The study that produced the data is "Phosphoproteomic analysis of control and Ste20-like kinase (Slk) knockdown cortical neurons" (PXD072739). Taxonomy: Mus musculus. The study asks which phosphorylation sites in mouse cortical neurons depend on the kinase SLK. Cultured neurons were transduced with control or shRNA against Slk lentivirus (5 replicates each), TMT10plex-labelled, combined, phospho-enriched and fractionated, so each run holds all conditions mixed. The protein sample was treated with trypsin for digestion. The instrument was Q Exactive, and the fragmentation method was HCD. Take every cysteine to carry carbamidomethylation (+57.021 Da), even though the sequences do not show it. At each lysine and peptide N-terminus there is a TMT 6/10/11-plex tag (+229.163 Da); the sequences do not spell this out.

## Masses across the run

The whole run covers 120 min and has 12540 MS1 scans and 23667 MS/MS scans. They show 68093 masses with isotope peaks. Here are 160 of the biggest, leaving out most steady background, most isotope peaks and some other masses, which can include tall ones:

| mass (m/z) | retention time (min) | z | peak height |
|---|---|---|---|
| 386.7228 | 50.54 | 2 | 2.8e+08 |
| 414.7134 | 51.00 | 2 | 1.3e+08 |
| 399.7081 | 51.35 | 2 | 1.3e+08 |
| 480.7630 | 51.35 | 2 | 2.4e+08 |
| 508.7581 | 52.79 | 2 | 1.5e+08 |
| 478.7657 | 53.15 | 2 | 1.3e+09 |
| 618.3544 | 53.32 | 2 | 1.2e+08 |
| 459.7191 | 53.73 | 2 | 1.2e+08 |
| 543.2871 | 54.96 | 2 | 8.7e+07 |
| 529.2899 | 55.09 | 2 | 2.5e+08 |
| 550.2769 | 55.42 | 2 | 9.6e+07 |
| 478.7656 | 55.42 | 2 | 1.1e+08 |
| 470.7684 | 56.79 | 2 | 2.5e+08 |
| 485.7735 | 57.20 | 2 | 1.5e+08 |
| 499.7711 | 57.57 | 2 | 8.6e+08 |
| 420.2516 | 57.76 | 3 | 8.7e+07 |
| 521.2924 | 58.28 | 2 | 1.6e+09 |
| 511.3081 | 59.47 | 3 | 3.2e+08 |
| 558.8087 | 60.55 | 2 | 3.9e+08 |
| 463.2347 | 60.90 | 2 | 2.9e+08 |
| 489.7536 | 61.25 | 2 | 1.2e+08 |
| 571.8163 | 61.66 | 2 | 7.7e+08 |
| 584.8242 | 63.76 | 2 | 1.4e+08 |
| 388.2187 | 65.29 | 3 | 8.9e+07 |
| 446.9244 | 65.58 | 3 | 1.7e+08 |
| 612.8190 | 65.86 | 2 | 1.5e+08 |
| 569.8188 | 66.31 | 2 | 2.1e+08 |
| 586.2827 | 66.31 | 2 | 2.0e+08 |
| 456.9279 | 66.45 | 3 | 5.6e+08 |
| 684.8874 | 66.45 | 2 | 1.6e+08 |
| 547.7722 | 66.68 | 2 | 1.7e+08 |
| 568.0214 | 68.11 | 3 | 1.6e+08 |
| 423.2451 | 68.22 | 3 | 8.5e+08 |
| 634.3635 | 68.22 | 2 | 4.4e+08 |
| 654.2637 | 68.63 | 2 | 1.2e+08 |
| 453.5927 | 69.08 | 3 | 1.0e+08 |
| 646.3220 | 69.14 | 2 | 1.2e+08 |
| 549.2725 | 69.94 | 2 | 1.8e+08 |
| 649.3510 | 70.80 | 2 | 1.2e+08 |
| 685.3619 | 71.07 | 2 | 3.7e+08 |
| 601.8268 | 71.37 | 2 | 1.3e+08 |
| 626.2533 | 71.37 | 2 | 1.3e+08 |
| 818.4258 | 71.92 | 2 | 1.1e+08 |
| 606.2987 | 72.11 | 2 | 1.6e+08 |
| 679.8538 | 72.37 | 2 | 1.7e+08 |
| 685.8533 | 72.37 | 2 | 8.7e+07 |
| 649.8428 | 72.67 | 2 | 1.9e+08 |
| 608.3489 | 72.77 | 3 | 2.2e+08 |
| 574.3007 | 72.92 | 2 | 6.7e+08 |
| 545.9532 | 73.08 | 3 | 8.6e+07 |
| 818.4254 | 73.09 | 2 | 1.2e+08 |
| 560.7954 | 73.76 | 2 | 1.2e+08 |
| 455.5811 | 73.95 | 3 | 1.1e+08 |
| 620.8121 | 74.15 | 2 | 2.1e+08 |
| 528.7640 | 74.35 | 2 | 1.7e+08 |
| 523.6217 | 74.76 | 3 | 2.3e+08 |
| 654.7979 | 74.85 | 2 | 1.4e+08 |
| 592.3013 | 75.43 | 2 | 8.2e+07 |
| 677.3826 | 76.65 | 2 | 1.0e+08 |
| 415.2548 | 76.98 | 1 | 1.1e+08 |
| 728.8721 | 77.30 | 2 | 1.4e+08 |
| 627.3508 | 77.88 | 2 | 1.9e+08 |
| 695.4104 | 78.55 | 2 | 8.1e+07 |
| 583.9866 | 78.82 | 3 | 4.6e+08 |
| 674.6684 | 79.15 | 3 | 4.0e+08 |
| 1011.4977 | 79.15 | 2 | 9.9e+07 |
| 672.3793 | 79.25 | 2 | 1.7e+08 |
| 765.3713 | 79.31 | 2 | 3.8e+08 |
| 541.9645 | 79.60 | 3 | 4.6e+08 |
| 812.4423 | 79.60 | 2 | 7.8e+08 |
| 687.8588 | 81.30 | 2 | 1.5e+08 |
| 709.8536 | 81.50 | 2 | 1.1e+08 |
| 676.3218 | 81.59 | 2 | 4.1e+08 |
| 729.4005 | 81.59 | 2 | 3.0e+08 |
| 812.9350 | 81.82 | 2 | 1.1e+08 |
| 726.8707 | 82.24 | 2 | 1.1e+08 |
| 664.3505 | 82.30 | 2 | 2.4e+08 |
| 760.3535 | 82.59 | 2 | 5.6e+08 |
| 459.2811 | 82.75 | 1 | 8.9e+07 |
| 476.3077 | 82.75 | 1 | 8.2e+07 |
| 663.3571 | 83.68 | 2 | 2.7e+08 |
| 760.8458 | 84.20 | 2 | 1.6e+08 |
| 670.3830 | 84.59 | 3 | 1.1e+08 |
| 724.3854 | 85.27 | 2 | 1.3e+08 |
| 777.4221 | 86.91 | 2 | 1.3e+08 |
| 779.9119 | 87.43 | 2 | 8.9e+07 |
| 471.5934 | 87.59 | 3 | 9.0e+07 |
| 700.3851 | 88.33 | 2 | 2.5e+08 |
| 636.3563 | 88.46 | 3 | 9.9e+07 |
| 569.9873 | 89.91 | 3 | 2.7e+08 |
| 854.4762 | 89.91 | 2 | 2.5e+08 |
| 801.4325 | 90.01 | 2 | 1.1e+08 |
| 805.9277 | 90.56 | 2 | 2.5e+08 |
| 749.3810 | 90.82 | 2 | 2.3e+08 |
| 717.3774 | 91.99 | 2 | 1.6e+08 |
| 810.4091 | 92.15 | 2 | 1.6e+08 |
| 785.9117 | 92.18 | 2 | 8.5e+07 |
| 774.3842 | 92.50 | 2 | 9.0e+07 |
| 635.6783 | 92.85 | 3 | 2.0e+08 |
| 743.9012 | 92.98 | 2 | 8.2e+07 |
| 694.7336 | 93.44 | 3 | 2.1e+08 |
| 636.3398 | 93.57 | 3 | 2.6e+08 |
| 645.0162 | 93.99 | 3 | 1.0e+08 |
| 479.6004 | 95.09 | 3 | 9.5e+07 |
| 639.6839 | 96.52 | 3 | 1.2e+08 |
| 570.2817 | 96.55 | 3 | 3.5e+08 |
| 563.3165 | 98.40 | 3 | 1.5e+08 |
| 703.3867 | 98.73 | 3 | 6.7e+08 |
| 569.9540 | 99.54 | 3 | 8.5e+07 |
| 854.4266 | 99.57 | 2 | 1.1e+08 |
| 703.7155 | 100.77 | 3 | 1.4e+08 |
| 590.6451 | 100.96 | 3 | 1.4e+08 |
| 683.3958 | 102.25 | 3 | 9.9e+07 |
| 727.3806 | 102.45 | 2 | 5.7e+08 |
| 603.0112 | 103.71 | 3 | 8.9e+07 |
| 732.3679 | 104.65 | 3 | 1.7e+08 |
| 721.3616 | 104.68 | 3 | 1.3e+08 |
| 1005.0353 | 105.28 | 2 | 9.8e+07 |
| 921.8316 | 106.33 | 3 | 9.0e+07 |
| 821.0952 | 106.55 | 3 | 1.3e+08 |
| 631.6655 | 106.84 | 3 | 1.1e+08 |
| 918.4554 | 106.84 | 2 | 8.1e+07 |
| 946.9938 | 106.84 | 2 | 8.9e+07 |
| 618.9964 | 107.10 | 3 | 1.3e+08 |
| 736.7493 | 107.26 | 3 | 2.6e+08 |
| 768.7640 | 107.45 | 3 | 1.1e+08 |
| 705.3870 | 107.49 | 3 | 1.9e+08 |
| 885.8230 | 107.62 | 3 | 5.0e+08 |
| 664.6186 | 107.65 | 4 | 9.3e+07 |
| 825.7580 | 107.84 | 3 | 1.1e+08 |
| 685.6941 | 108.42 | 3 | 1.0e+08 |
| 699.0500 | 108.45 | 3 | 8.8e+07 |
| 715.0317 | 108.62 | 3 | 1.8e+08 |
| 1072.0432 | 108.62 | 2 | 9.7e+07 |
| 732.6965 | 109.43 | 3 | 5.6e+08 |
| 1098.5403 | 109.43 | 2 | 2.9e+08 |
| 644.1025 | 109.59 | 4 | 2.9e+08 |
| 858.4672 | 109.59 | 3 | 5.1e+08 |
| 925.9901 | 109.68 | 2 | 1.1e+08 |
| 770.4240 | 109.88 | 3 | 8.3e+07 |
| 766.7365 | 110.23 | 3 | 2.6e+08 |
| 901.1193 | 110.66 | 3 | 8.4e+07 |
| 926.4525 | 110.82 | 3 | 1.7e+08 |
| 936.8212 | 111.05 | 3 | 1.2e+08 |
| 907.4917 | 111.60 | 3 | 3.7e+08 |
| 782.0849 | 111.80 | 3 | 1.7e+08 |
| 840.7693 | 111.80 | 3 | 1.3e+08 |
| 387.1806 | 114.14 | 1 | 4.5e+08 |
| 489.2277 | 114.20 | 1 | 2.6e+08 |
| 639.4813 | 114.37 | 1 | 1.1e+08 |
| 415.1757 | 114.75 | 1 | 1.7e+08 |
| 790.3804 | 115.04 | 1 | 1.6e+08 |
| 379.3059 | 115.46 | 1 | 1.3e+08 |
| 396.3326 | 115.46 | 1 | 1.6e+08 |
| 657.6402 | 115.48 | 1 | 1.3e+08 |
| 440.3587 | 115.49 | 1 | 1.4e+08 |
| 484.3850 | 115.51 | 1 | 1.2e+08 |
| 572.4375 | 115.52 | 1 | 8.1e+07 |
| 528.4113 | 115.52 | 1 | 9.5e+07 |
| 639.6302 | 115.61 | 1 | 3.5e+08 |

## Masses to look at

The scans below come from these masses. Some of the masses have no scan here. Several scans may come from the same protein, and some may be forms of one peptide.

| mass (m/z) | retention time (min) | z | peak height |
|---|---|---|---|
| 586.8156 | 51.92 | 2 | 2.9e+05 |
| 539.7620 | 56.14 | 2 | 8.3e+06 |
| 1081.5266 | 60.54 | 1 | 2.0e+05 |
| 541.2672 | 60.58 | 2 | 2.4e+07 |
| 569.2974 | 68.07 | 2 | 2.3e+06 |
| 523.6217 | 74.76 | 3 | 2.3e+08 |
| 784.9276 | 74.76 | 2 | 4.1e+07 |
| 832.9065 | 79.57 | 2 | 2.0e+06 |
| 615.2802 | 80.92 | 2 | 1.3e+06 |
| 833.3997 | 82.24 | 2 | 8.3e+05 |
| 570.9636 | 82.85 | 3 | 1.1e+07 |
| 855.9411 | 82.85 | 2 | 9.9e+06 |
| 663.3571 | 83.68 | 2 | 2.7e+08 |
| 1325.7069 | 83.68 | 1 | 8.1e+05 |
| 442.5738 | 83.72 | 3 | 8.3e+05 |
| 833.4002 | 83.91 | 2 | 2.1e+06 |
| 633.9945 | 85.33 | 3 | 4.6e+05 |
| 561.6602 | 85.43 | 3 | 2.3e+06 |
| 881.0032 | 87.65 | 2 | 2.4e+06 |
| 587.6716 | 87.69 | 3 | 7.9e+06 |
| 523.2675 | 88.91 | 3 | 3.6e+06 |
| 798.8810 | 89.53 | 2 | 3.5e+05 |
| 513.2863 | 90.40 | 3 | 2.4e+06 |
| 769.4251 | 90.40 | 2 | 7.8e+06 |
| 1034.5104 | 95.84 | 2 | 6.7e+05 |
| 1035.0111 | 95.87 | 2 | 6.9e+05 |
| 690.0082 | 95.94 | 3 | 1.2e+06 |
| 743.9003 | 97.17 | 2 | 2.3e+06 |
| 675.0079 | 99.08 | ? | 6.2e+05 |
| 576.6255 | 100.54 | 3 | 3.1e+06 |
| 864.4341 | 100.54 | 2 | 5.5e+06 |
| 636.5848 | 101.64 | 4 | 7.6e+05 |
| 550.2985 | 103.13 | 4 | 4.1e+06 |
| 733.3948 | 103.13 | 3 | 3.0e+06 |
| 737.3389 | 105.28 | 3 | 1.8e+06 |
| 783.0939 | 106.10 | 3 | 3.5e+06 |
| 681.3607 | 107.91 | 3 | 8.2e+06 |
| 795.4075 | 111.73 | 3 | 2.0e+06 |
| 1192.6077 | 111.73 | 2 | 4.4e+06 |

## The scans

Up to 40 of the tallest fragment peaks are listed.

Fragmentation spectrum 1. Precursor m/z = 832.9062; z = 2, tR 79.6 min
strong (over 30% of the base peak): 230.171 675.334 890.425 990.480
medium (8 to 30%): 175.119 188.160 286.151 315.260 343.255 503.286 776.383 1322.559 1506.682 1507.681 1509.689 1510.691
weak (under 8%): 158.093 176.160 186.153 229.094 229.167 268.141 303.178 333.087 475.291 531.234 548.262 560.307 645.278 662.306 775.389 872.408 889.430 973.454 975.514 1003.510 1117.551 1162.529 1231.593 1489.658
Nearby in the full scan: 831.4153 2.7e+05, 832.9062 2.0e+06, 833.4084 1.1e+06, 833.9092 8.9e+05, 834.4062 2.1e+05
Rank 1: LCGDTNLNNMQR
Confidence: 99%
Protein: Importin-5 (Ipo5, Q8BKC5)
Annotation: 158.093 y1-NH3, 175.119 y1, 229.094 int NN, 230.171 whole tag, 286.151 y2-NH3, 303.178 y2, 315.260 a1, 333.087 int CGD, 343.255 b1, 475.291 a2, 503.286 b2, 531.234 y4-NH3, 548.262 y4, 560.307 b3, 645.278 y5-NH3, 662.306 y5, 675.334 b4, 775.389 y6, 776.383 b5, 872.408 b6-H2O, 889.430 y7, 890.425 b6, 973.454 y8-NH3, 975.514 a7, 990.480 y8, 1003.510 b7, 1117.551 b8, 1162.529 y10, 1231.593 b9, 1322.559 y11

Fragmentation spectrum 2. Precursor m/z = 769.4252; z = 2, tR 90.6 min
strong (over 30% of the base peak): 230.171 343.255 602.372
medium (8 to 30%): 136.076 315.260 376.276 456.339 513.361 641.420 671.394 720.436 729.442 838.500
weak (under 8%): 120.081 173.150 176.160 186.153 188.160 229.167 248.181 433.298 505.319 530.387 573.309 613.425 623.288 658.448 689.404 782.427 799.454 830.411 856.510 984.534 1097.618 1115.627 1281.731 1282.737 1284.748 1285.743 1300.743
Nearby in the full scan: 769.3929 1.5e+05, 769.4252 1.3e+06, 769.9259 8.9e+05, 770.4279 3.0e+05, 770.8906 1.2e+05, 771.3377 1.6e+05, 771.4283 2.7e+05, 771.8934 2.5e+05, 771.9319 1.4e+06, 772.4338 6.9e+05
Rank 1: ILGQQS[+79.9663]PEK
Confidence: 99%
Protein: AT-rich interactive domain-containing protein 4A (Arid4a, F8VPQ2)
Annotation: 230.171 whole tag, 315.260 a1, 343.255 b1, 376.276 y1, 456.339 b2, 505.319 y2, 513.361 b3, 602.372 y3, 613.425 a4, 641.420 b4, 671.394 y4-H3PO4, 720.436 p-H3PO4 2+, 799.454 y5-H3PO4, 838.500 b6-H3PO4, 984.534 y7-H3PO4, 1097.618 y8-H3PO4

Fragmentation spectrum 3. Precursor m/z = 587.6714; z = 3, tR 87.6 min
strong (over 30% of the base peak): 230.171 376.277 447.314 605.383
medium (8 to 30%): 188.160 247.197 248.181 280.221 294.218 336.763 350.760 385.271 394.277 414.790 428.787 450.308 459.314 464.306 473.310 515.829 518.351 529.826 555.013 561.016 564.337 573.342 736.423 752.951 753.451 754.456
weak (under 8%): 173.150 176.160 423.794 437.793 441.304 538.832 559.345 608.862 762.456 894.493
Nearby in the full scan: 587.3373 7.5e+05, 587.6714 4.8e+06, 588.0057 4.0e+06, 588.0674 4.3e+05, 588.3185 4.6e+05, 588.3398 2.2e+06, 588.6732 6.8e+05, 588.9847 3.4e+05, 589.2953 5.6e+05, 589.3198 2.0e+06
Rank 1: KLS[+79.9663]SAMSAAK
Confidence: 90%
Also possible: KLSS[+79.9663]AMSAAK, probability 10%
Too few site-determining ions to place the modification firmly.
Protein: Malate dehydrogenase, cytoplasmic (Mdh1, P14152)
Annotation for the leading candidate: 230.171 whole tag, 294.218 b1 2+, 350.760 b2 2+, 376.277 y1, 385.271 b3-H3PO4 2+, 428.787 b4-H3PO4 2+, 447.314 y2, 464.306 b5-H3PO4 2+, 518.351 y3, 529.826 b6-H3PO4 2+, 555.013 p-H3PO4 3+, 573.342 b7-H3PO4 2+, 605.383 y4, 608.862 b8-H3PO4 2+, 736.423 y5, 894.493 y7

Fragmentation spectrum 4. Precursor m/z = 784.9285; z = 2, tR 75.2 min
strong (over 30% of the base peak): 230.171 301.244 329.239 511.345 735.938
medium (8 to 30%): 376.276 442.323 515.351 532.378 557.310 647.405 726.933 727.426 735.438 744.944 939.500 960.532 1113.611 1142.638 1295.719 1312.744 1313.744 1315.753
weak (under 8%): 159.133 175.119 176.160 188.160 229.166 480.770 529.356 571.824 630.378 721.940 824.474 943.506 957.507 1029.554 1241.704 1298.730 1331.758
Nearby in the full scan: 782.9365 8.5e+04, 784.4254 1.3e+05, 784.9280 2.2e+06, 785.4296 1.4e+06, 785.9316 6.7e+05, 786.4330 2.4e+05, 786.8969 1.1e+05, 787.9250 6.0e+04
Rank 1: VIS[+79.9663]PSEDRK
Confidence: 99%
Protein: Protein kinase C (Prkca, Q4VA93)
Annotation: 230.171 whole tag, 301.244 a1, 329.239 b1, 376.276 y1, 442.323 b2, 480.770 y6 2+, 511.345 b3-H3PO4, 515.351 y2-NH3, 532.378 y2, 571.824 y8-H3PO4 2+, 630.378 y3-NH3, 647.405 y3, 735.938 p-H3PO4 2+, 824.474 b6-H3PO4, 939.500 b7-H3PO4, 943.506 y6-NH3, 960.532 y6, 1029.554 y7-H3PO4, 1142.638 y8-H3PO4

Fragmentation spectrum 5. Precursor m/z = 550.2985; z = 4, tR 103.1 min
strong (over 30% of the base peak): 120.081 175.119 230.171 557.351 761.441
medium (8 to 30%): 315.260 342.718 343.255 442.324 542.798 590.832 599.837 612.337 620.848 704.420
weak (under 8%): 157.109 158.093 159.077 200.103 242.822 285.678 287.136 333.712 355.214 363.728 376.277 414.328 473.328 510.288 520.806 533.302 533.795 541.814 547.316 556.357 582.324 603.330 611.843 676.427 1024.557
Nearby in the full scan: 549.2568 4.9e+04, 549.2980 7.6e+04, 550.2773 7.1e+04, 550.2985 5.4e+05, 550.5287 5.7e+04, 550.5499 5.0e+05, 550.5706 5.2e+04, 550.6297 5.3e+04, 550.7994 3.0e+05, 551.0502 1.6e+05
Rank 1: LVDFGVSAQLDRT[+79.9663]VGRR
Confidence: 99%
Protein: Traf2 and NCK-interacting protein kinase (Tnik, P83510) (or a close relative)
Annotation: 120.081 immonium F, 157.109 y1-H2O, 158.093 y1-NH3, 159.077 int SA, 175.119 y1, 200.103 int AQ, 230.171 whole tag, 285.678 y5-H3PO4 2+, 287.136 int SAQ, 315.260 a1, 343.255 b1, 363.728 y6-H3PO4 2+, 414.328 a2, 442.324 b2, 541.814 y9-H3PO4 2+, 557.351 b3, 620.848 y11-H3PO4 2+, 676.427 a4, 704.420 b4, 761.441 b5

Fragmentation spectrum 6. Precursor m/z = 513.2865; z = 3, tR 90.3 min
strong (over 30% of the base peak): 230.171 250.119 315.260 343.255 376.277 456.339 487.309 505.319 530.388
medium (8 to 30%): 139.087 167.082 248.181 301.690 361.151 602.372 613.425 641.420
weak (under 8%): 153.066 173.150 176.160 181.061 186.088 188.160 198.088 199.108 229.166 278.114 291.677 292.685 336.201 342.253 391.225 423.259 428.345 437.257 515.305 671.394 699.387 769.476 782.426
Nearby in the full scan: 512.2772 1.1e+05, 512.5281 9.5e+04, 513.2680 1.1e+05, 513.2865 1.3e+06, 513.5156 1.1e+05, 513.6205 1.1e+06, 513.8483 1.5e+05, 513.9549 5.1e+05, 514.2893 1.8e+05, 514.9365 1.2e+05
Same neutral mass as scan 2, in a different charge state and at about the same time. The peaks in common include that scan's b1, b2, b4, y1, y2 and y3.
Rank 1: ILGQQS[+79.9663]PEK
Confidence: 99%
Protein: AT-rich interactive domain-containing protein 4A (Arid4a, F8VPQ2)
Annotation: 186.088 int GQ, 230.171 whole tag, 292.685 y3-H2O 2+, 301.690 y3 2+, 315.260 a1, 336.201 y4-H3PO4 2+, 343.255 b1, 376.277 y1, 428.345 a2, 456.339 b2, 487.309 y2-H2O, 505.319 y2, 602.372 y3, 613.425 a4, 641.420 b4, 671.394 y4-H3PO4, 769.476 b5

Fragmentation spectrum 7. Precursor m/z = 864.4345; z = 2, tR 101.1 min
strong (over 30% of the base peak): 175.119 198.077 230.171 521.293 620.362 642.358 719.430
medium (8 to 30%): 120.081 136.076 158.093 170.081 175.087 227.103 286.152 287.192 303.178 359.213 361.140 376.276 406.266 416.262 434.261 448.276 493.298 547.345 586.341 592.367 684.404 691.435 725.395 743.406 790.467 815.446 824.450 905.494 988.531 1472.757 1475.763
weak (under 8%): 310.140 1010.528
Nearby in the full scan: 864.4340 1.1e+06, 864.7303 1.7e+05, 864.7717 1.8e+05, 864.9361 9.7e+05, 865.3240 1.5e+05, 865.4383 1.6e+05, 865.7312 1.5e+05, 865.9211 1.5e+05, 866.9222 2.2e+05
Rank 1: GFSVVADT[+79.9663]PELQR
Confidence: 99%
Protein: LIM and SH3 domain protein 1 (Lasp1, Q61792)
Annotation: 120.081 immonium F, 158.093 y1-NH3, 175.119 y1, 227.103 int PE, 230.171 whole tag, 286.152 y2-NH3, 287.192 b1, 303.178 y2, 406.266 a2, 416.262 y3, 434.261 b2, 493.298 a3, 521.293 b3, 592.367 a4, 620.362 b4, 642.358 y5, 691.435 a5, 719.430 b5, 725.395 y6-H3PO4, 790.467 b6, 815.446 p-H3PO4 2+, 905.494 b7, 988.531 b8-H3PO4, 1010.528 y9-H3PO4

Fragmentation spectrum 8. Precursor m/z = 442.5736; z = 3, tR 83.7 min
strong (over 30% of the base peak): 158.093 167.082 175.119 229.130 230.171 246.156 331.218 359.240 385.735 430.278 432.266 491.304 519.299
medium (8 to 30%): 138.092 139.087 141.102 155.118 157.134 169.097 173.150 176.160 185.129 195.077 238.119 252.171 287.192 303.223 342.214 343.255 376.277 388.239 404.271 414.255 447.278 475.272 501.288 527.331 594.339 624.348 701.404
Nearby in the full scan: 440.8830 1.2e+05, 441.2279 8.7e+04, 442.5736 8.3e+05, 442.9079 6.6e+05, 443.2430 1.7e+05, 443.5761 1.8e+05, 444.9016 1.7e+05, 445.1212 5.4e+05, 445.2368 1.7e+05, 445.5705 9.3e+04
Rank 1: TTSIS[+79.9663]PALAR
Confidence: 99%
Protein: Traf2 and NCK-interacting protein kinase (Tnik, P83510)
Annotation: 141.102 int PA-CO, 157.134 int AL-CO, 158.093 y1-NH3, 169.097 int PA, 175.119 y1, 185.129 int AL, 229.130 y2-NH3, 230.171 whole tag, 246.156 y2, 303.223 a1, 331.218 b1, 342.214 y3-NH3, 359.240 y3, 404.271 a2, 414.255 b2-H2O, 430.278 y4, 432.266 b2, 491.304 a3, 501.288 b3-H2O, 519.299 b3, 527.331 y5, 701.404 b5-H3PO4

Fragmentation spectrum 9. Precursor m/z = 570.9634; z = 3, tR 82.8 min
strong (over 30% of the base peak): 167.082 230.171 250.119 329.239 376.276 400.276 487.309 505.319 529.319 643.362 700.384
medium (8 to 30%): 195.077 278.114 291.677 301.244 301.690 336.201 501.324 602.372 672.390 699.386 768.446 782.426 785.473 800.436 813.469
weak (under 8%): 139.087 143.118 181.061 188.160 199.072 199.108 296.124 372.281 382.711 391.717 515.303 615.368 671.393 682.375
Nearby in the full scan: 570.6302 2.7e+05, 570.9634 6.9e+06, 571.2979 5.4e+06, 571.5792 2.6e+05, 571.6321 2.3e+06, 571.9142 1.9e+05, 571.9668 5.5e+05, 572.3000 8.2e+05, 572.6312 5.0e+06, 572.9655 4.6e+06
Rank 1: VAENGLES[+79.9663]PEK
Confidence: 99%
Protein: Serine/threonine-protein kinase LMTK3 (Lmtk3, Q5XJV6)
Annotation: 230.171 whole tag, 301.244 a1, 301.690 y3 2+, 329.239 b1, 336.201 y4-H3PO4 2+, 372.281 a2, 376.276 y1, 400.276 b2, 487.309 y2-H2O, 501.324 a3, 505.319 y2, 529.319 b3, 602.372 y3, 615.368 a4, 643.362 b4, 671.393 y4-H3PO4, 672.390 a5, 682.375 b5-H2O, 700.384 b5, 785.473 a6, 800.436 y5-H3PO4, 813.469 b6

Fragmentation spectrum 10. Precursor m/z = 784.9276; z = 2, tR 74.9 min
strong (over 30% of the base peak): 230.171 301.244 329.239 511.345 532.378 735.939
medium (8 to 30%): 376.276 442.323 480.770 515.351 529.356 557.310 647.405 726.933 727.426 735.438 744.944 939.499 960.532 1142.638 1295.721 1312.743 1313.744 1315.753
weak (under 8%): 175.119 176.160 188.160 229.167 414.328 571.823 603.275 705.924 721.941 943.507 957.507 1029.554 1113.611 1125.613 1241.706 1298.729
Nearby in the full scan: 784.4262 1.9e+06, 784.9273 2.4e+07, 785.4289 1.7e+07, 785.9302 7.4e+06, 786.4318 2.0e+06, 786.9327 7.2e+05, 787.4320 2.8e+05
The same precursor as scan 4 and at about the same time. Recurring here: that scan's b1, b2, y1, y2, y3, y6 and y6 2+.
Rank 1: VIS[+79.9663]PSEDRK
Confidence: 99%
Protein: Protein kinase C (Prkca, Q4VA93)
Annotation: 230.171 whole tag, 301.244 a1, 329.239 b1, 376.276 y1, 414.328 a2, 442.323 b2, 480.770 y6 2+, 511.345 b3-H3PO4, 515.351 y2-NH3, 532.378 y2, 571.823 y8-H3PO4 2+, 647.405 y3, 735.939 p-H3PO4 2+, 939.499 b7-H3PO4, 943.507 y6-NH3, 960.532 y6, 1029.554 y7-H3PO4, 1142.638 y8-H3PO4

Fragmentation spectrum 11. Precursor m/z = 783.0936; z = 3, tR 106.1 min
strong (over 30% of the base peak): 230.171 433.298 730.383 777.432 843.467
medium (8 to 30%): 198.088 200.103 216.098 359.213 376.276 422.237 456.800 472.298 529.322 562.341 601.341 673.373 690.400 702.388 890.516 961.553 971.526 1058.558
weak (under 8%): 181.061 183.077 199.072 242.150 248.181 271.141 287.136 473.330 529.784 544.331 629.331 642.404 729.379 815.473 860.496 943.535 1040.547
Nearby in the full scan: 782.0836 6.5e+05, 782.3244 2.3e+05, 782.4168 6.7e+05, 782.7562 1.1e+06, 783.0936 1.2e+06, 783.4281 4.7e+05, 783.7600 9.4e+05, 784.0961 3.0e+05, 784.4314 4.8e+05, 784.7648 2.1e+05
Rank 1: none found

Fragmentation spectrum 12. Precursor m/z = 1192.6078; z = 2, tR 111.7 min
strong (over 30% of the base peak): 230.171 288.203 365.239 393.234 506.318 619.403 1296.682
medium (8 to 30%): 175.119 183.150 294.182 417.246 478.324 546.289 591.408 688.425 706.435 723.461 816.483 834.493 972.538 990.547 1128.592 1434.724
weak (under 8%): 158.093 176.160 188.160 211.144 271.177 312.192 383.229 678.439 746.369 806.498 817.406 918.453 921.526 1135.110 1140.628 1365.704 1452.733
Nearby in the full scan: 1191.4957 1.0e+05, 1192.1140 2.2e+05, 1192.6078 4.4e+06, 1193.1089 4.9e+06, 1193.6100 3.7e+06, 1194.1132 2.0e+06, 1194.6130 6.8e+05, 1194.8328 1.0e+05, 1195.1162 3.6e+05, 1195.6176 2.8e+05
Rank 1: YLLSQSS[+79.9663]PAPLTAAEEELR
Confidence: 99%
Protein: Twinfilin-1 (Twf1, Q91YR1)
Annotation: 158.093 y1-NH3, 175.119 y1, 183.150 int PL-CO, 211.144 int PL, 230.171 whole tag, 271.177 y2-NH3, 288.203 y2, 294.182 int PLT-H2O, 312.192 int PLT, 365.239 a1, 383.229 int APLT, 393.234 b1, 417.246 y3, 478.324 a2, 506.318 b2, 546.289 y4, 591.408 a3, 619.403 b3, 678.439 a4, 688.425 b4-H2O, 706.435 b4, 746.369 y6, 806.498 a5, 816.483 b5-H2O, 817.406 y7, 834.493 b5, 918.453 y8, 921.526 b6, 990.547 b7-H3PO4, 1128.592 y10, 1296.682 y12, 1365.704 y13-H3PO4, 1452.733 y14-H3PO4

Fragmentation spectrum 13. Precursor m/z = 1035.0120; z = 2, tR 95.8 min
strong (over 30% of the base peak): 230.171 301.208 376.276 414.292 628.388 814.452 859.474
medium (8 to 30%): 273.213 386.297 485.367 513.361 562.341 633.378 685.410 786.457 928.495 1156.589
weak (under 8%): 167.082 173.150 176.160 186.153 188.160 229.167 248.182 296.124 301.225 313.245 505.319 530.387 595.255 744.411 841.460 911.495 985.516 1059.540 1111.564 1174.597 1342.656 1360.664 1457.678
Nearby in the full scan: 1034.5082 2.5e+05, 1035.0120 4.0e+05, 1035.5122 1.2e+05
Rank 1: ALVN[+0.9840]GEPMS[+79.9663]PEAGEK at M+1
Confidence: 90%
Protein: Serine/threonine-protein kinase LMTK3 (Lmtk3, Q5XJV6)
Annotation: 230.171 whole tag, 273.213 a1, 301.208 b1, 376.276 y1, 386.297 a2, 414.292 b2, 485.367 a3, 505.319 y2, 513.361 b3, 562.341 y3, 628.388 b4, 633.378 y4, 685.410 b5, 744.411 y5-H2O, 786.457 a6, 814.452 b6, 841.460 y6-H2O, 859.474 y6, 928.495 y7-H3PO4, 985.516 p-H3PO4 2+, 1059.540 y8-H3PO4, 1111.564 b9-H3PO4, 1156.589 y9-H3PO4, 1342.656 y11-H3PO4, 1457.678 y12-H3PO4

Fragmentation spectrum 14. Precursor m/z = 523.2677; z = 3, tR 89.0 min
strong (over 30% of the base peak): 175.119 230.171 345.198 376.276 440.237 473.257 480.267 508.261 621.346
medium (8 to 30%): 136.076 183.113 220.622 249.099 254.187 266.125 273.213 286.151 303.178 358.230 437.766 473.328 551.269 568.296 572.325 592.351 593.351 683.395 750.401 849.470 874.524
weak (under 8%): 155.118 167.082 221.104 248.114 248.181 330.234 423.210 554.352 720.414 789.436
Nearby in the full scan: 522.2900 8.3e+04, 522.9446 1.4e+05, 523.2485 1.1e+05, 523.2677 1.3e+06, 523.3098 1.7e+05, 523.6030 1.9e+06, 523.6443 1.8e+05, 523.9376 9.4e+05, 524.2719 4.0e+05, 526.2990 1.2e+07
Rank 1: DYLVS[+79.9663]LQHQR
Confidence: 99%
Protein: Traf2 and NCK-interacting protein kinase (Tnik, P83510)
Annotation: 136.076 immonium Y, 175.119 y1, 220.622 y3 2+, 230.171 whole tag, 266.125 int QH, 286.151 y2-NH3, 303.178 y2, 345.198 b1, 423.210 y3-NH3, 440.237 y3, 480.267 a2, 508.261 b2, 551.269 y4-NH3, 568.296 y4, 593.351 a3, 621.346 b3, 720.414 b4, 750.401 y6-H3PO4, 789.436 b5-H3PO4, 849.470 y7-H3PO4

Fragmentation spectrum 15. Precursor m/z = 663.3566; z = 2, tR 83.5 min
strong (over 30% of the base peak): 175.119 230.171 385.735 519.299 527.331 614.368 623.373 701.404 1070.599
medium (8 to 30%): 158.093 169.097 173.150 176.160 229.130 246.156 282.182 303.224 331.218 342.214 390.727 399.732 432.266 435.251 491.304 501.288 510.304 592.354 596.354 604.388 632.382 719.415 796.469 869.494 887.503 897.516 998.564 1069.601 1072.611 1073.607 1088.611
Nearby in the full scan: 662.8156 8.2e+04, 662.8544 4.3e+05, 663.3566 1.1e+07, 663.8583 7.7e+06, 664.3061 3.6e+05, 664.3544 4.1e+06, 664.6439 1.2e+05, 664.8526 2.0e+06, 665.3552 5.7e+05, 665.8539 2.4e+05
The same neutral mass as scan 8, at another charge and at about the same time. The peaks in common include scan 8's b1, b2, b3, y1, y2 and y5.
Rank 1: TTSIS[+79.9663]PALAR
Confidence: 99%
Protein: Traf2 and NCK-interacting protein kinase (Tnik, P83510)
Annotation: 158.093 y1-NH3, 169.097 int PA, 175.119 y1, 229.130 y2-NH3, 230.171 whole tag, 246.156 y2, 282.182 int PAL, 303.224 a1, 331.218 b1, 342.214 y3-NH3, 432.266 b2, 491.304 a3, 501.288 b3-H2O, 510.304 y5-NH3, 519.299 b3, 527.331 y5, 596.354 y6-H3PO4, 604.388 a4, 614.368 p-H3PO4 2+, 632.382 b4, 701.404 b5-H3PO4, 796.469 y8-H3PO4, 869.494 b7-H3PO4, 897.516 y9-H3PO4

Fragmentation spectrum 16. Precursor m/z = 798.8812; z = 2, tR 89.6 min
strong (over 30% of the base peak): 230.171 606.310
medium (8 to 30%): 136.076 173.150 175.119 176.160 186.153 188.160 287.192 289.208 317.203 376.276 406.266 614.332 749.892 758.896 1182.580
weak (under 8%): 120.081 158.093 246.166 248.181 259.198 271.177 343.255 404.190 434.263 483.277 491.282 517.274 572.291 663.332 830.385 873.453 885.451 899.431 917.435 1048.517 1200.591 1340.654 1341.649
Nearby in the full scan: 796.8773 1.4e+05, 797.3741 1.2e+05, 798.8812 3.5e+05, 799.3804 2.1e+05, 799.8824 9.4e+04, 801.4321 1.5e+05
Rank 1: SPS[+79.9663]VSSEYYIR
Confidence: 60%
Also possible: S[+79.9663]PSVSSEYYIR, probability 25%; SPSVS[+79.9663]SEYYIR, probability 5%; SPSVSS[+79.9663]EYYIR, probability 5%
Too few site-determining ions to place the modification firmly.
Protein: Serine/threonine-protein kinase LMTK3 (Lmtk3, Q5XJV6)
Annotation for the leading candidate: 136.076 immonium Y, 158.093 y1-NH3, 175.119 y1, 230.171 whole tag, 271.177 y2-NH3, 289.208 a1, 317.203 b1, 483.277 b3-H3PO4, 614.332 y4, 749.892 p-H3PO4 2+, 885.451 b7-H3PO4, 899.431 y7-H2O, 917.435 y7, 1048.517 b8-H3PO4, 1182.580 y10-H3PO4

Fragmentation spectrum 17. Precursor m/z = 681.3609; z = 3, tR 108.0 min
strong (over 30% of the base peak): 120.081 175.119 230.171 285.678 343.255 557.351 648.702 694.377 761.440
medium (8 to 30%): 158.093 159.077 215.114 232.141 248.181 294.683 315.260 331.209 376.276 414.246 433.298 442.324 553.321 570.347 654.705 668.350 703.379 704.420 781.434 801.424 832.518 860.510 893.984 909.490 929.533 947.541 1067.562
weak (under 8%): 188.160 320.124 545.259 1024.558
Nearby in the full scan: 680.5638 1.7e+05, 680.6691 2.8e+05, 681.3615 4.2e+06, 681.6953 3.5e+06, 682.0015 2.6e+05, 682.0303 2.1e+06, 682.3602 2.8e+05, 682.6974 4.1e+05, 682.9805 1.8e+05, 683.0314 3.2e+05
Against scan 5, the neutral mass is about 156.10 Da lighter. The peaks in common include that scan's b1, b2, b3, b4, b5 and y1.
Rank 1: LVDFGVSAQLDRT[+79.9663]VGR
Confidence: 98%
Protein: Traf2 and NCK-interacting protein kinase (Tnik, P83510) (or a close relative)
Annotation: 120.081 immonium F, 158.093 y1-NH3, 159.077 int SA, 175.119 y1, 215.114 y2-NH3, 230.171 whole tag, 232.141 y2, 285.678 y5-H3PO4 2+, 315.260 a1, 320.124 int DFG, 331.209 y3, 343.255 b1, 414.246 y4-H3PO4, 442.324 b2, 557.351 b3, 570.347 y5-H3PO4, 648.702 p-H3PO4 3+, 694.377 y13-H3PO4 2+, 704.420 b4, 761.440 b5, 801.424 y15-H3PO4 2+, 832.518 a6, 860.510 b6, 929.533 b7-H2O, 947.541 b7

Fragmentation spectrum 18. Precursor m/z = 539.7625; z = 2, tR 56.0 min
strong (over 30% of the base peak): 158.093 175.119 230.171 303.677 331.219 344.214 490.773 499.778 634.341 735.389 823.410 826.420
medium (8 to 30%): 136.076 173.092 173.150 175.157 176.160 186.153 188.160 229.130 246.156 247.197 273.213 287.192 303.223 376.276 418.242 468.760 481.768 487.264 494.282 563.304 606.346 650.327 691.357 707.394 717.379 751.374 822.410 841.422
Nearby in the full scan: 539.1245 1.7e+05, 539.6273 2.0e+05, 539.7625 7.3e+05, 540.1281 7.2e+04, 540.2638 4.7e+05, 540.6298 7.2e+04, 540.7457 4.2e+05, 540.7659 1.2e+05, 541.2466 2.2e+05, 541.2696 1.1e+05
Rank 1: TYS[+79.9663]ATAR
Confidence: 95%
Protein: Cold shock domain-containing protein C2 (Csdc2, Q91YQ3)
Annotation: 136.076 immonium Y, 158.093 y1-NH3, 173.092 int AT, 175.119 y1, 229.130 y2-NH3, 230.171 whole tag, 246.156 y2, 303.223 a1, 331.219 b1, 418.242 y4, 487.264 y5-H3PO4, 490.773 p-H3PO4 2+, 494.282 b2, 563.304 b3-H3PO4, 634.341 b4-H3PO4, 650.327 y6-H3PO4, 735.389 b5-H3PO4

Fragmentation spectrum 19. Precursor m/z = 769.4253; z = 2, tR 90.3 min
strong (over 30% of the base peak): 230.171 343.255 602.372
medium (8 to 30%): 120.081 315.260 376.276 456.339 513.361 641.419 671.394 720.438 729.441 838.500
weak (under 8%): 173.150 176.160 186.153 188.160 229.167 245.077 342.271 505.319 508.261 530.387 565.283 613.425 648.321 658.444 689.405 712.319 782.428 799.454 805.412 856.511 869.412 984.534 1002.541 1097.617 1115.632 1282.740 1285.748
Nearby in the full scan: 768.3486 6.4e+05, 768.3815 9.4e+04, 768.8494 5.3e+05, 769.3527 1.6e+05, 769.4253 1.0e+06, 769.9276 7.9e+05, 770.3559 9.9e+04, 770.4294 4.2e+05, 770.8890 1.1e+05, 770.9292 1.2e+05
Same precursor as scan 2 and at about the same time. Recurring here: scan 2's b1, b2, b3, b4, y1, y2 and y3.
Rank 1: ILGQQS[+79.9663]PEK
Confidence: 99%
Protein: AT-rich interactive domain-containing protein 4A (Arid4a, F8VPQ2)
Annotation: 230.171 whole tag, 315.260 a1, 343.255 b1, 376.276 y1, 456.339 b2, 505.319 y2, 513.361 b3, 602.372 y3, 613.425 a4, 641.419 b4, 671.394 y4-H3PO4, 720.438 p-H3PO4 2+, 799.454 y5-H3PO4, 838.500 b6-H3PO4, 984.534 y7-H3PO4, 1097.617 y8-H3PO4

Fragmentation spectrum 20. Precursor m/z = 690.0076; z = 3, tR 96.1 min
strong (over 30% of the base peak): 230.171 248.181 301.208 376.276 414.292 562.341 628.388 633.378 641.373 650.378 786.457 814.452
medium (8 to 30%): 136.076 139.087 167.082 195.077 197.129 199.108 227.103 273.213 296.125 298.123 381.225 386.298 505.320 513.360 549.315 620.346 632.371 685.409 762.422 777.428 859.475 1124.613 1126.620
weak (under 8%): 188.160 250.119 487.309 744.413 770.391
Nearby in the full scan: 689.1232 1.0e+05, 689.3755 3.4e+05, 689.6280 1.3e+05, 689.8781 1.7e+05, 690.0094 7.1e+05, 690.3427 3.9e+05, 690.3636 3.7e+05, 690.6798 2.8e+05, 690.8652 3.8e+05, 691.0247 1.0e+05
Rank 1: ALVN[+0.9840]GEPMS[+79.9663]PEAGEK
Confidence: 90%
Protein: Serine/threonine-protein kinase LMTK3 (Lmtk3, Q5XJV6)
Annotation: 199.108 int EP-CO, 227.103 int EP, 230.171 whole tag, 273.213 a1, 301.208 b1, 376.276 y1, 386.298 a2, 414.292 b2, 487.309 y2-H2O, 505.320 y2, 513.360 b3, 562.341 y3, 628.388 b4, 633.378 y4, 685.409 b5, 744.413 y5-H2O, 762.422 y5, 786.457 a6, 814.452 b6, 859.475 y6

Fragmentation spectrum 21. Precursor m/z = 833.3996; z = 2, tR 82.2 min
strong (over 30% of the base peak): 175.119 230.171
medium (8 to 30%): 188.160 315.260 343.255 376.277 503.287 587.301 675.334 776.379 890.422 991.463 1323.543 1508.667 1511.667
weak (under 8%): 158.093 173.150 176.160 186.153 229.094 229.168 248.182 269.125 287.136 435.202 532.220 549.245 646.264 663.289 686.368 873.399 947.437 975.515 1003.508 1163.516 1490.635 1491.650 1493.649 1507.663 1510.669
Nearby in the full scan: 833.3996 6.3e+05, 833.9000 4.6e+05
Relative to scan 1, the neutral mass is about 0.99 Da heavier. The peaks in common include scan 1's b1, b2, b4, b5, b6, b7 and y1. Moved by the same mass: scan 1's y4 to 549.245, y5 to 663.289, y8 to 991.463, y10 to 1163.516, y11 to 1323.543.
Rank 1: LCGDTNLNNMQ[+0.9840]R
Confidence: 99%
Protein: Importin-5 (Ipo5, Q8BKC5)
Annotation: 158.093 y1-NH3, 175.119 y1, 229.094 int NN, 230.171 whole tag, 287.136 y2-NH3, 315.260 a1, 343.255 b1, 435.202 y3, 503.287 b2, 532.220 y4-NH3, 549.245 y4, 646.264 y5-NH3, 663.289 y5, 675.334 b4, 776.379 b5, 873.399 b6-NH3, 890.422 b6, 975.515 a7, 991.463 y8, 1003.508 b7, 1163.516 y10, 1323.543 y11

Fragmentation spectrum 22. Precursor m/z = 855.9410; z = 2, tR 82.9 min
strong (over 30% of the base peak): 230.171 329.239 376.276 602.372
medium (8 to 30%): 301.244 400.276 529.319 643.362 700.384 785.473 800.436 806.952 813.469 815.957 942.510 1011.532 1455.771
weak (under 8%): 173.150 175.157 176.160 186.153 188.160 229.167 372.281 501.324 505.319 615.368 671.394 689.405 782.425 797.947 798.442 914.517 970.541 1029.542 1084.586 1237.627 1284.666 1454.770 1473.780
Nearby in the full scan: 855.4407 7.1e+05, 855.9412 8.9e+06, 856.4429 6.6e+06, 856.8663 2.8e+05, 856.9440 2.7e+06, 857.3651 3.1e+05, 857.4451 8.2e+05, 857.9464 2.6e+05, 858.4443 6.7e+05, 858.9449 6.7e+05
The same neutral mass as scan 9, at another charge and at about the same time. Recurring here: scan 9's b2, b3, b4, b5, b6, y1, y2 and y3.
Rank 1: VAENGLES[+79.9663]PEK
Confidence: 99%
Protein: Serine/threonine-protein kinase LMTK3 (Lmtk3, Q5XJV6)
Annotation: 230.171 whole tag, 301.244 a1, 329.239 b1, 372.281 a2, 376.276 y1, 400.276 b2, 501.324 a3, 505.319 y2, 529.319 b3, 602.372 y3, 615.368 a4, 643.362 b4, 671.394 y4-H3PO4, 700.384 b5, 785.473 a6, 800.436 y5-H3PO4, 806.952 p-H3PO4 2+, 813.469 b6, 914.517 a7, 942.510 b7, 970.541 y7-H3PO4, 1011.532 b8-H3PO4, 1084.586 y8-H3PO4, 1237.627 b10-H3PO4, 1284.666 y10-H3PO4

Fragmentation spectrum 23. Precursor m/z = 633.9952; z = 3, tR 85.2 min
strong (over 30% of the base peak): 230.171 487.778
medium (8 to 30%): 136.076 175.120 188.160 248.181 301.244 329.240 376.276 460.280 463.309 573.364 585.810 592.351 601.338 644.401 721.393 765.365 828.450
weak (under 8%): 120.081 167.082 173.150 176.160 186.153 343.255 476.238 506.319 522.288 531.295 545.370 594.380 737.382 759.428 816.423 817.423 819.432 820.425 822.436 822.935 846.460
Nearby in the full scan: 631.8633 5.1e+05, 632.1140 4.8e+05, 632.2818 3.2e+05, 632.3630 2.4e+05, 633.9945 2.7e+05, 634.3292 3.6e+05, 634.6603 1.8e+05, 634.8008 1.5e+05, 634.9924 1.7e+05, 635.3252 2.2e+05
Rank 1: VMLADS[+79.9663]PREESK
Confidence: 99%
Protein: RNA-binding protein 45 (Rbm45, Q8BHN5)
Annotation: 230.171 whole tag, 301.244 a1, 329.240 b1, 376.276 y1, 460.280 b2, 463.309 y2, 487.778 y6 2+, 522.288 y7-H3PO4 2+, 545.370 a3, 573.364 b3, 592.351 y3, 601.338 p-H3PO4 3+, 644.401 b4, 721.393 y4, 737.382 y11-H3PO4 2+, 759.428 b5, 828.450 b6-H3PO4

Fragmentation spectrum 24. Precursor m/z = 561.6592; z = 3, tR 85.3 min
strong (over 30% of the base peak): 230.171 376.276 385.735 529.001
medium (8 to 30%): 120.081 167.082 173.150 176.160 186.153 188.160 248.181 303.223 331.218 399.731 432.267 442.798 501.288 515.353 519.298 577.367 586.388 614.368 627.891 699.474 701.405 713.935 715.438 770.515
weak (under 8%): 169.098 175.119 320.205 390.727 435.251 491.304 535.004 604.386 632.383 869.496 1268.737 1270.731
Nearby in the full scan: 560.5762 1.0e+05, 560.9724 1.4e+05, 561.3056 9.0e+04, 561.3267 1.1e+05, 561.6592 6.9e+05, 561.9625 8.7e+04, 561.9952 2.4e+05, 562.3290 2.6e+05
Against scan 8, this peptide measures about 357.26 Da heavier. Recurring here: scan 8's b1, b2 and b3.
Rank 1: TTSIS[+79.9663]PALARK
Confidence: 95%
Protein: Traf2 and NCK-interacting protein kinase (Tnik, P83510)
Annotation: 169.098 int PA, 230.171 whole tag, 303.223 a1, 331.218 b1, 376.276 y1, 432.267 b2, 442.798 y6 2+, 491.304 a3, 501.288 b3-H2O, 515.353 y2-NH3, 519.298 b3, 529.001 p-H3PO4 3+, 577.367 y9-H3PO4 2+, 586.388 y3-NH3, 604.386 a4, 614.368 b4-H2O, 627.891 y10-H3PO4 2+, 632.383 b4, 699.474 y4-NH3, 701.405 b5-H3PO4, 770.515 y5-NH3, 869.496 b7-H3PO4

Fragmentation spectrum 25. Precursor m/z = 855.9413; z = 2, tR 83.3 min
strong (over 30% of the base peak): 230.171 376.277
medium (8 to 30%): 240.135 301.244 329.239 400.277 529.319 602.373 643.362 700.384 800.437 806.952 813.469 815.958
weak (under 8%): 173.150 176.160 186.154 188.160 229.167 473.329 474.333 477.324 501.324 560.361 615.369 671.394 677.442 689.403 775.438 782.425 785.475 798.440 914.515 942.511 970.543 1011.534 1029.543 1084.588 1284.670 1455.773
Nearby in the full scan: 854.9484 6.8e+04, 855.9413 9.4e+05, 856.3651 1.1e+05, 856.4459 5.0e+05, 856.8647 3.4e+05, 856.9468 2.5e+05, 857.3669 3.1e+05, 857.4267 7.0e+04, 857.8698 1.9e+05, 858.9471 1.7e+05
The same neutral mass as scan 9, in a different charge state and at about the same time. The peaks in common include scan 9's b1, b2, b3, b4, b5, b6, y1 and y3.
Rank 1: VAENGLES[+79.9663]PEK
Confidence: 99%
Protein: Serine/threonine-protein kinase LMTK3 (Lmtk3, Q5XJV6)
Annotation: 230.171 whole tag, 301.244 a1, 329.239 b1, 376.277 y1, 400.277 b2, 501.324 a3, 529.319 b3, 602.373 y3, 615.369 a4, 643.362 b4, 671.394 y4-H3PO4, 700.384 b5, 785.475 a6, 800.437 y5-H3PO4, 806.952 p-H3PO4 2+, 813.469 b6, 914.515 a7, 942.511 b7, 970.543 y7-H3PO4, 1011.534 b8-H3PO4, 1084.588 y8-H3PO4, 1284.670 y10-H3PO4

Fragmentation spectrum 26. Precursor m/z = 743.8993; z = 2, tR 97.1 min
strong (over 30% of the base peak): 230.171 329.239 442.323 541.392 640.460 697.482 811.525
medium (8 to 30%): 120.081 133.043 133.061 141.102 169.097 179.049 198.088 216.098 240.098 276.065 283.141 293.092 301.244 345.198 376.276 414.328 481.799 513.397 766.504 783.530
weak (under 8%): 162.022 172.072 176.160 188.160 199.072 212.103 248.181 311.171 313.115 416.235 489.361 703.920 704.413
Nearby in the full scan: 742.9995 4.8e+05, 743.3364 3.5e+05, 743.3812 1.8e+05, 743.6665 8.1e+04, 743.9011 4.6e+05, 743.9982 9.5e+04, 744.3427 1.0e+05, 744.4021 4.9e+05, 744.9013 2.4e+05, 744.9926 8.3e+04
Rank 1: VIVVGNPANTNC
Confidence: 99%
Protein: Malate dehydrogenase, cytoplasmic (Mdh1, P14152)
Annotation: 133.043 immonium C(cam), 141.102 int PA-CO, 169.097 int PA, 172.072 int GN, 179.049 y1, 198.088 int NT-H2O, 212.103 int NP, 216.098 int NT, 230.171 whole tag, 276.065 y2-NH3, 283.141 int NPA, 293.092 y2, 301.244 a1, 329.239 b1, 414.328 a2, 442.323 b2, 513.397 a3, 541.392 b3, 640.460 b4, 697.482 b5, 783.530 a6, 811.525 b6

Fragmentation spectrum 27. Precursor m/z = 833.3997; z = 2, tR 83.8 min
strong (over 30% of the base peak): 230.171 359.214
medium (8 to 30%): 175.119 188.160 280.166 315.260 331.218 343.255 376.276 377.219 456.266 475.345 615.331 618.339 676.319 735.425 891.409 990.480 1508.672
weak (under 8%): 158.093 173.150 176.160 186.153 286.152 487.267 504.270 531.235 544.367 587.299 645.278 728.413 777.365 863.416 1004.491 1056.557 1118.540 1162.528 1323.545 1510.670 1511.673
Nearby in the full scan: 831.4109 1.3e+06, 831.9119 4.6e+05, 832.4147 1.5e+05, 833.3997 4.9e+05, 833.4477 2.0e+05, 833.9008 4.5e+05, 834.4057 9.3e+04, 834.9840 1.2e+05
Rank 1: unknown

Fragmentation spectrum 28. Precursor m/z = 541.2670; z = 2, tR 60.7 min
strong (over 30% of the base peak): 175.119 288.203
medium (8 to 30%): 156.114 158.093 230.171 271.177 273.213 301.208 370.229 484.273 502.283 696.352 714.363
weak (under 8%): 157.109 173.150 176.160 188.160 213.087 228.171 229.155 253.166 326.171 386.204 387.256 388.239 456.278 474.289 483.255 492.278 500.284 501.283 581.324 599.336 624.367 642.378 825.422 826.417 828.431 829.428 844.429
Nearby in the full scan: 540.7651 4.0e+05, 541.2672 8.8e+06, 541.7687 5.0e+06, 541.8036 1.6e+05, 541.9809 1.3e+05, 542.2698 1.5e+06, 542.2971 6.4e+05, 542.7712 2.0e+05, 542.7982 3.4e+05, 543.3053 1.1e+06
Rank 1: AS[+79.9663]NPDLR
Confidence: 99%
Protein: Traf2 and NCK-interacting protein kinase (Tnik, P83510) (or a close relative)
Annotation: 157.109 y1-H2O, 158.093 y1-NH3, 175.119 y1, 213.087 int PD, 230.171 whole tag, 271.177 y2-NH3, 273.213 a1, 288.203 y2, 301.208 b1, 326.171 int PDL, 370.229 b2-H3PO4, 386.204 y3-NH3, 483.255 y4-NH3, 484.273 b3-H3PO4, 492.278 p-H3PO4 2+, 500.284 y4, 581.324 b4-H3PO4, 696.352 b5-H3PO4

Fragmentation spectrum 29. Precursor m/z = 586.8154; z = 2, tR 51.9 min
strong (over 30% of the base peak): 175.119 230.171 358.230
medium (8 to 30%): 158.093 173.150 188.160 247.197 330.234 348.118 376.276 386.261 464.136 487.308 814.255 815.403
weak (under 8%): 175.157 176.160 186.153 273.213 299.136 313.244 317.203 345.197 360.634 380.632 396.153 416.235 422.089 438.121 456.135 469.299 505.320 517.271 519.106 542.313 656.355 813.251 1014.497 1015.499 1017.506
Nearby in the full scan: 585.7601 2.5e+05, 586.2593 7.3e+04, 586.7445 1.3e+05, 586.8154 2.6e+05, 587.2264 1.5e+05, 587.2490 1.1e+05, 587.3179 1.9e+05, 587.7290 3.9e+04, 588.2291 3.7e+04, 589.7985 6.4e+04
Rank 1: QPSNNLDR
Confidence: 98%
Protein: Protein kinase C (Prkca, Q4VA93)
Annotation: 158.093 y1-NH3, 175.119 y1, 230.171 whole tag, 299.136 int PSN, 330.234 a1, 358.230 b1, 517.271 y4, 542.313 b3, 656.355 b4, 815.403 y7

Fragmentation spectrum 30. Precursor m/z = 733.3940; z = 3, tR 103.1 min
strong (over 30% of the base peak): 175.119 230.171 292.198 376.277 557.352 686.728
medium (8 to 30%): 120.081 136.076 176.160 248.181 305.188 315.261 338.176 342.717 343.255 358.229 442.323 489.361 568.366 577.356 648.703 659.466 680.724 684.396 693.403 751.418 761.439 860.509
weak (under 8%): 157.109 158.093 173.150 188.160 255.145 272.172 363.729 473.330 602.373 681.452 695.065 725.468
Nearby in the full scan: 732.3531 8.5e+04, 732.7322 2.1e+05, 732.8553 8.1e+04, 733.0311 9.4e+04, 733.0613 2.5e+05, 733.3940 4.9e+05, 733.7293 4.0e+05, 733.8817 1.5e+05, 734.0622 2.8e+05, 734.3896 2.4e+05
Same neutral mass as scan 5, at another charge and at about the same time. Recurring here: scan 5's b1, b2, b3, b5 and y1.
Rank 1: LVDFGVSAQLDRT[+79.9663]VGRR
Confidence: 85%
Also possible: LVDFGVS[+79.9663]AQLDRTVGRR, probability 5%
Too few site-determining ions to place the modification firmly.
Protein: Traf2 and NCK-interacting protein kinase (Tnik, P83510) (or a close relative)
Annotation for the leading candidate: 120.081 immonium F, 157.109 y1-H2O, 158.093 y1-NH3, 175.119 y1, 230.171 whole tag, 315.261 a1, 343.255 b1, 363.729 y6-H3PO4 2+, 442.323 b2, 557.352 b3, 761.439 b5, 860.509 b6

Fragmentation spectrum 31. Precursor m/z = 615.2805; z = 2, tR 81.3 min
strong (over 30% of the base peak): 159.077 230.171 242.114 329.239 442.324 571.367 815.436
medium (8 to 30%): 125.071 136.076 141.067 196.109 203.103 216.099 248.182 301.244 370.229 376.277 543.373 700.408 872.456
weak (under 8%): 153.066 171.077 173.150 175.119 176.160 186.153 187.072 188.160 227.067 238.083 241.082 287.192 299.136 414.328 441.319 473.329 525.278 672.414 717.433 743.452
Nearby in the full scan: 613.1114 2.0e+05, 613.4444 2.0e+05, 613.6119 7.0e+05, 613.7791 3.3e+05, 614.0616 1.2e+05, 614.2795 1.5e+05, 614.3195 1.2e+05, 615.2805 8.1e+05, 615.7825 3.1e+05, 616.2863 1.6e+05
Rank 1: VIEEDGTS[+79.9663]A
Confidence: 98%
Protein: Frizzled-3 (Fzd3, Q61086)
Annotation: 159.077 y2-H3PO4, 230.171 whole tag, 301.244 a1, 329.239 b1, 414.328 a2, 442.324 b2, 543.373 a3, 571.367 b3, 672.414 a4, 700.408 b4, 815.436 b5, 872.456 b6

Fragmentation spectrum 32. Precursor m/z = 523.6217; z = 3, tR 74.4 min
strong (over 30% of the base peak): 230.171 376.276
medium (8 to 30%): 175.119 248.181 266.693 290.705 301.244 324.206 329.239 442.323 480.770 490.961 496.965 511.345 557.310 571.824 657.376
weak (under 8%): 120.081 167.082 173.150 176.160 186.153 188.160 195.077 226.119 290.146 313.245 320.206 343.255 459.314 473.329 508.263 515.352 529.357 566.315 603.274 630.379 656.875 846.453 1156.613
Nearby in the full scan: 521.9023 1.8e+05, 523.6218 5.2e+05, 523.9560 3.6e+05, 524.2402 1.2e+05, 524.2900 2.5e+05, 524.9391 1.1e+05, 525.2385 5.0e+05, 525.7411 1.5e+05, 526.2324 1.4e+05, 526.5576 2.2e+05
The same neutral mass as scan 4, in a different charge state. The peaks in common include that scan's b1, b2, y1 and y6 2+.
Rank 1: VIS[+79.9663]PSEDRK
Confidence: 98%
Protein: Protein kinase C (Prkca, Q4VA93)
Annotation: 230.171 whole tag, 266.693 y2 2+, 301.244 a1, 324.206 y3 2+, 329.239 b1, 376.276 y1, 442.323 b2, 480.770 y6 2+, 490.961 p-H3PO4 3+, 511.345 b3-H3PO4, 515.352 y2-NH3, 571.824 y8-H3PO4 2+, 630.379 y3-NH3, 846.453 y5-NH3

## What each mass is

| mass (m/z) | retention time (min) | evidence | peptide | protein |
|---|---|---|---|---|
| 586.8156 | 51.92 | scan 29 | QPSNNLDR | Prkca |
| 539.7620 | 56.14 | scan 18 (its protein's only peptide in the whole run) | TYS[+79.9663]ATAR | Csdc2 (rests on one peptide) |
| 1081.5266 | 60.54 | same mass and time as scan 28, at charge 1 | AS[+79.9663]NPDLR | Tnik (or a close relative) |
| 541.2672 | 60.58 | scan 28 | AS[+79.9663]NPDLR | Tnik (or a close relative) |
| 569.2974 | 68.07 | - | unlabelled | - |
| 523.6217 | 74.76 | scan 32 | VIS[+79.9663]PSEDRK | Prkca |
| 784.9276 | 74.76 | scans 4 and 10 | VIS[+79.9663]PSEDRK | Prkca |
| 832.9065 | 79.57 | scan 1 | LCGDTNLNNMQR | Ipo5 |
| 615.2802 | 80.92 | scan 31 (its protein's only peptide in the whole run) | VIEEDGTS[+79.9663]A | Fzd3 (rests on one peptide) |
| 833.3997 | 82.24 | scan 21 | LCGDTNLNNMQ[+0.9840]R | Ipo5 |
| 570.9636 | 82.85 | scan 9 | VAENGLES[+79.9663]PEK | Lmtk3 |
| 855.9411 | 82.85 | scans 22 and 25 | VAENGLES[+79.9663]PEK | Lmtk3 |
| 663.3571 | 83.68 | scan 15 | TTSIS[+79.9663]PALAR | Tnik |
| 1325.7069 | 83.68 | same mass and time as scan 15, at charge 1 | TTSIS[+79.9663]PALAR | Tnik |
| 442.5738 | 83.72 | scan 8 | TTSIS[+79.9663]PALAR | Tnik |
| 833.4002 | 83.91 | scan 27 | unlabelled | - |
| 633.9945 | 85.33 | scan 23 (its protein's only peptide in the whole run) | VMLADS[+79.9663]PREESK | Rbm45 (rests on one peptide) |
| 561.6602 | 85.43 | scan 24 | TTSIS[+79.9663]PALARK | Tnik |
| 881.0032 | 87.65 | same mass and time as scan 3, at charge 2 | KLS[+79.9663]SAMSAAK (site uncertain) | Mdh1 |
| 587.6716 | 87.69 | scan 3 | KLS[+79.9663]SAMSAAK (site uncertain) | Mdh1 |
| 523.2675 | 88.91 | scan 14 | DYLVS[+79.9663]LQHQR | Tnik |
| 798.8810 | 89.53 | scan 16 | SPS[+79.9663]VSSEYYIR (site uncertain) | Lmtk3 |
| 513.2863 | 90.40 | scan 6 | ILGQQS[+79.9663]PEK | Arid4a |
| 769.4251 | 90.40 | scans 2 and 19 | ILGQQS[+79.9663]PEK | Arid4a |
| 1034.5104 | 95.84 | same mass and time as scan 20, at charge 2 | ALVN[+0.9840]GEPMS[+79.9663]PEAGEK | Lmtk3 |
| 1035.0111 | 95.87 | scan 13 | ALVN[+0.9840]GEPMS[+79.9663]PEAGEK at M+1 | Lmtk3 |
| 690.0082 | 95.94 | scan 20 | ALVN[+0.9840]GEPMS[+79.9663]PEAGEK | Lmtk3 |
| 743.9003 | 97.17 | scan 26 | VIVVGNPANTNC | Mdh1 |
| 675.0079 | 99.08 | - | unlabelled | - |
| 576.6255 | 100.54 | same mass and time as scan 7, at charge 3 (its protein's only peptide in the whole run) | GFSVVADT[+79.9663]PELQR | Lasp1 (rests on one peptide) |
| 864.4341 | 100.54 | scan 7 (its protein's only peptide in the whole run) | GFSVVADT[+79.9663]PELQR | Lasp1 (rests on one peptide) |
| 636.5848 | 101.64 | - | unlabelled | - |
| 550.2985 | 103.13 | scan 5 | LVDFGVSAQLDRT[+79.9663]VGRR | Tnik (or a close relative) |
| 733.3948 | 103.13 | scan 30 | LVDFGVSAQLDRT[+79.9663]VGRR (site uncertain) | Tnik (or a close relative) |
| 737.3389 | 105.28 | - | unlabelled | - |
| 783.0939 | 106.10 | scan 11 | unlabelled | - |
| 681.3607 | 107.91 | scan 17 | LVDFGVSAQLDRT[+79.9663]VGR | Tnik (or a close relative) |
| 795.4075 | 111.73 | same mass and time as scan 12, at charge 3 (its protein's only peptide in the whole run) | YLLSQSS[+79.9663]PAPLTAAEEELR | Twf1 (rests on one peptide) |
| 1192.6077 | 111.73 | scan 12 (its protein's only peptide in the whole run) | YLLSQSS[+79.9663]PAPLTAAEEELR | Twf1 (rests on one peptide) |

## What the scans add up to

- Scans 3 and 26: 2 peptides of Malate dehydrogenase, cytoplasmic (Mdh1, P14152). These scans cover residues 126-137 and 239-248 of its 334 residues.
- Scans 4, 10, 29 and 32: 2 peptides of Protein kinase C (Prkca, Q4VA93). These scans cover residues 317-333 of its 672 residues.
- Scans 5, 8, 14, 15, 17, 24, 28 and 30: 6 peptides of Traf2 and NCK-interacting protein kinase (Tnik, P83510). These scans cover residues 169-185, 469-478, 647-657 and 677-683 of its 1323 residues. 3 of the peptides could also come from a close relative.
- Scans 9, 13, 16, 20, 22 and 25: 3 peptides of Serine/threonine-protein kinase LMTK3 (Lmtk3, Q5XJV6). These scans cover residues 531-541, 940-950 and 954-968 of its 1424 residues.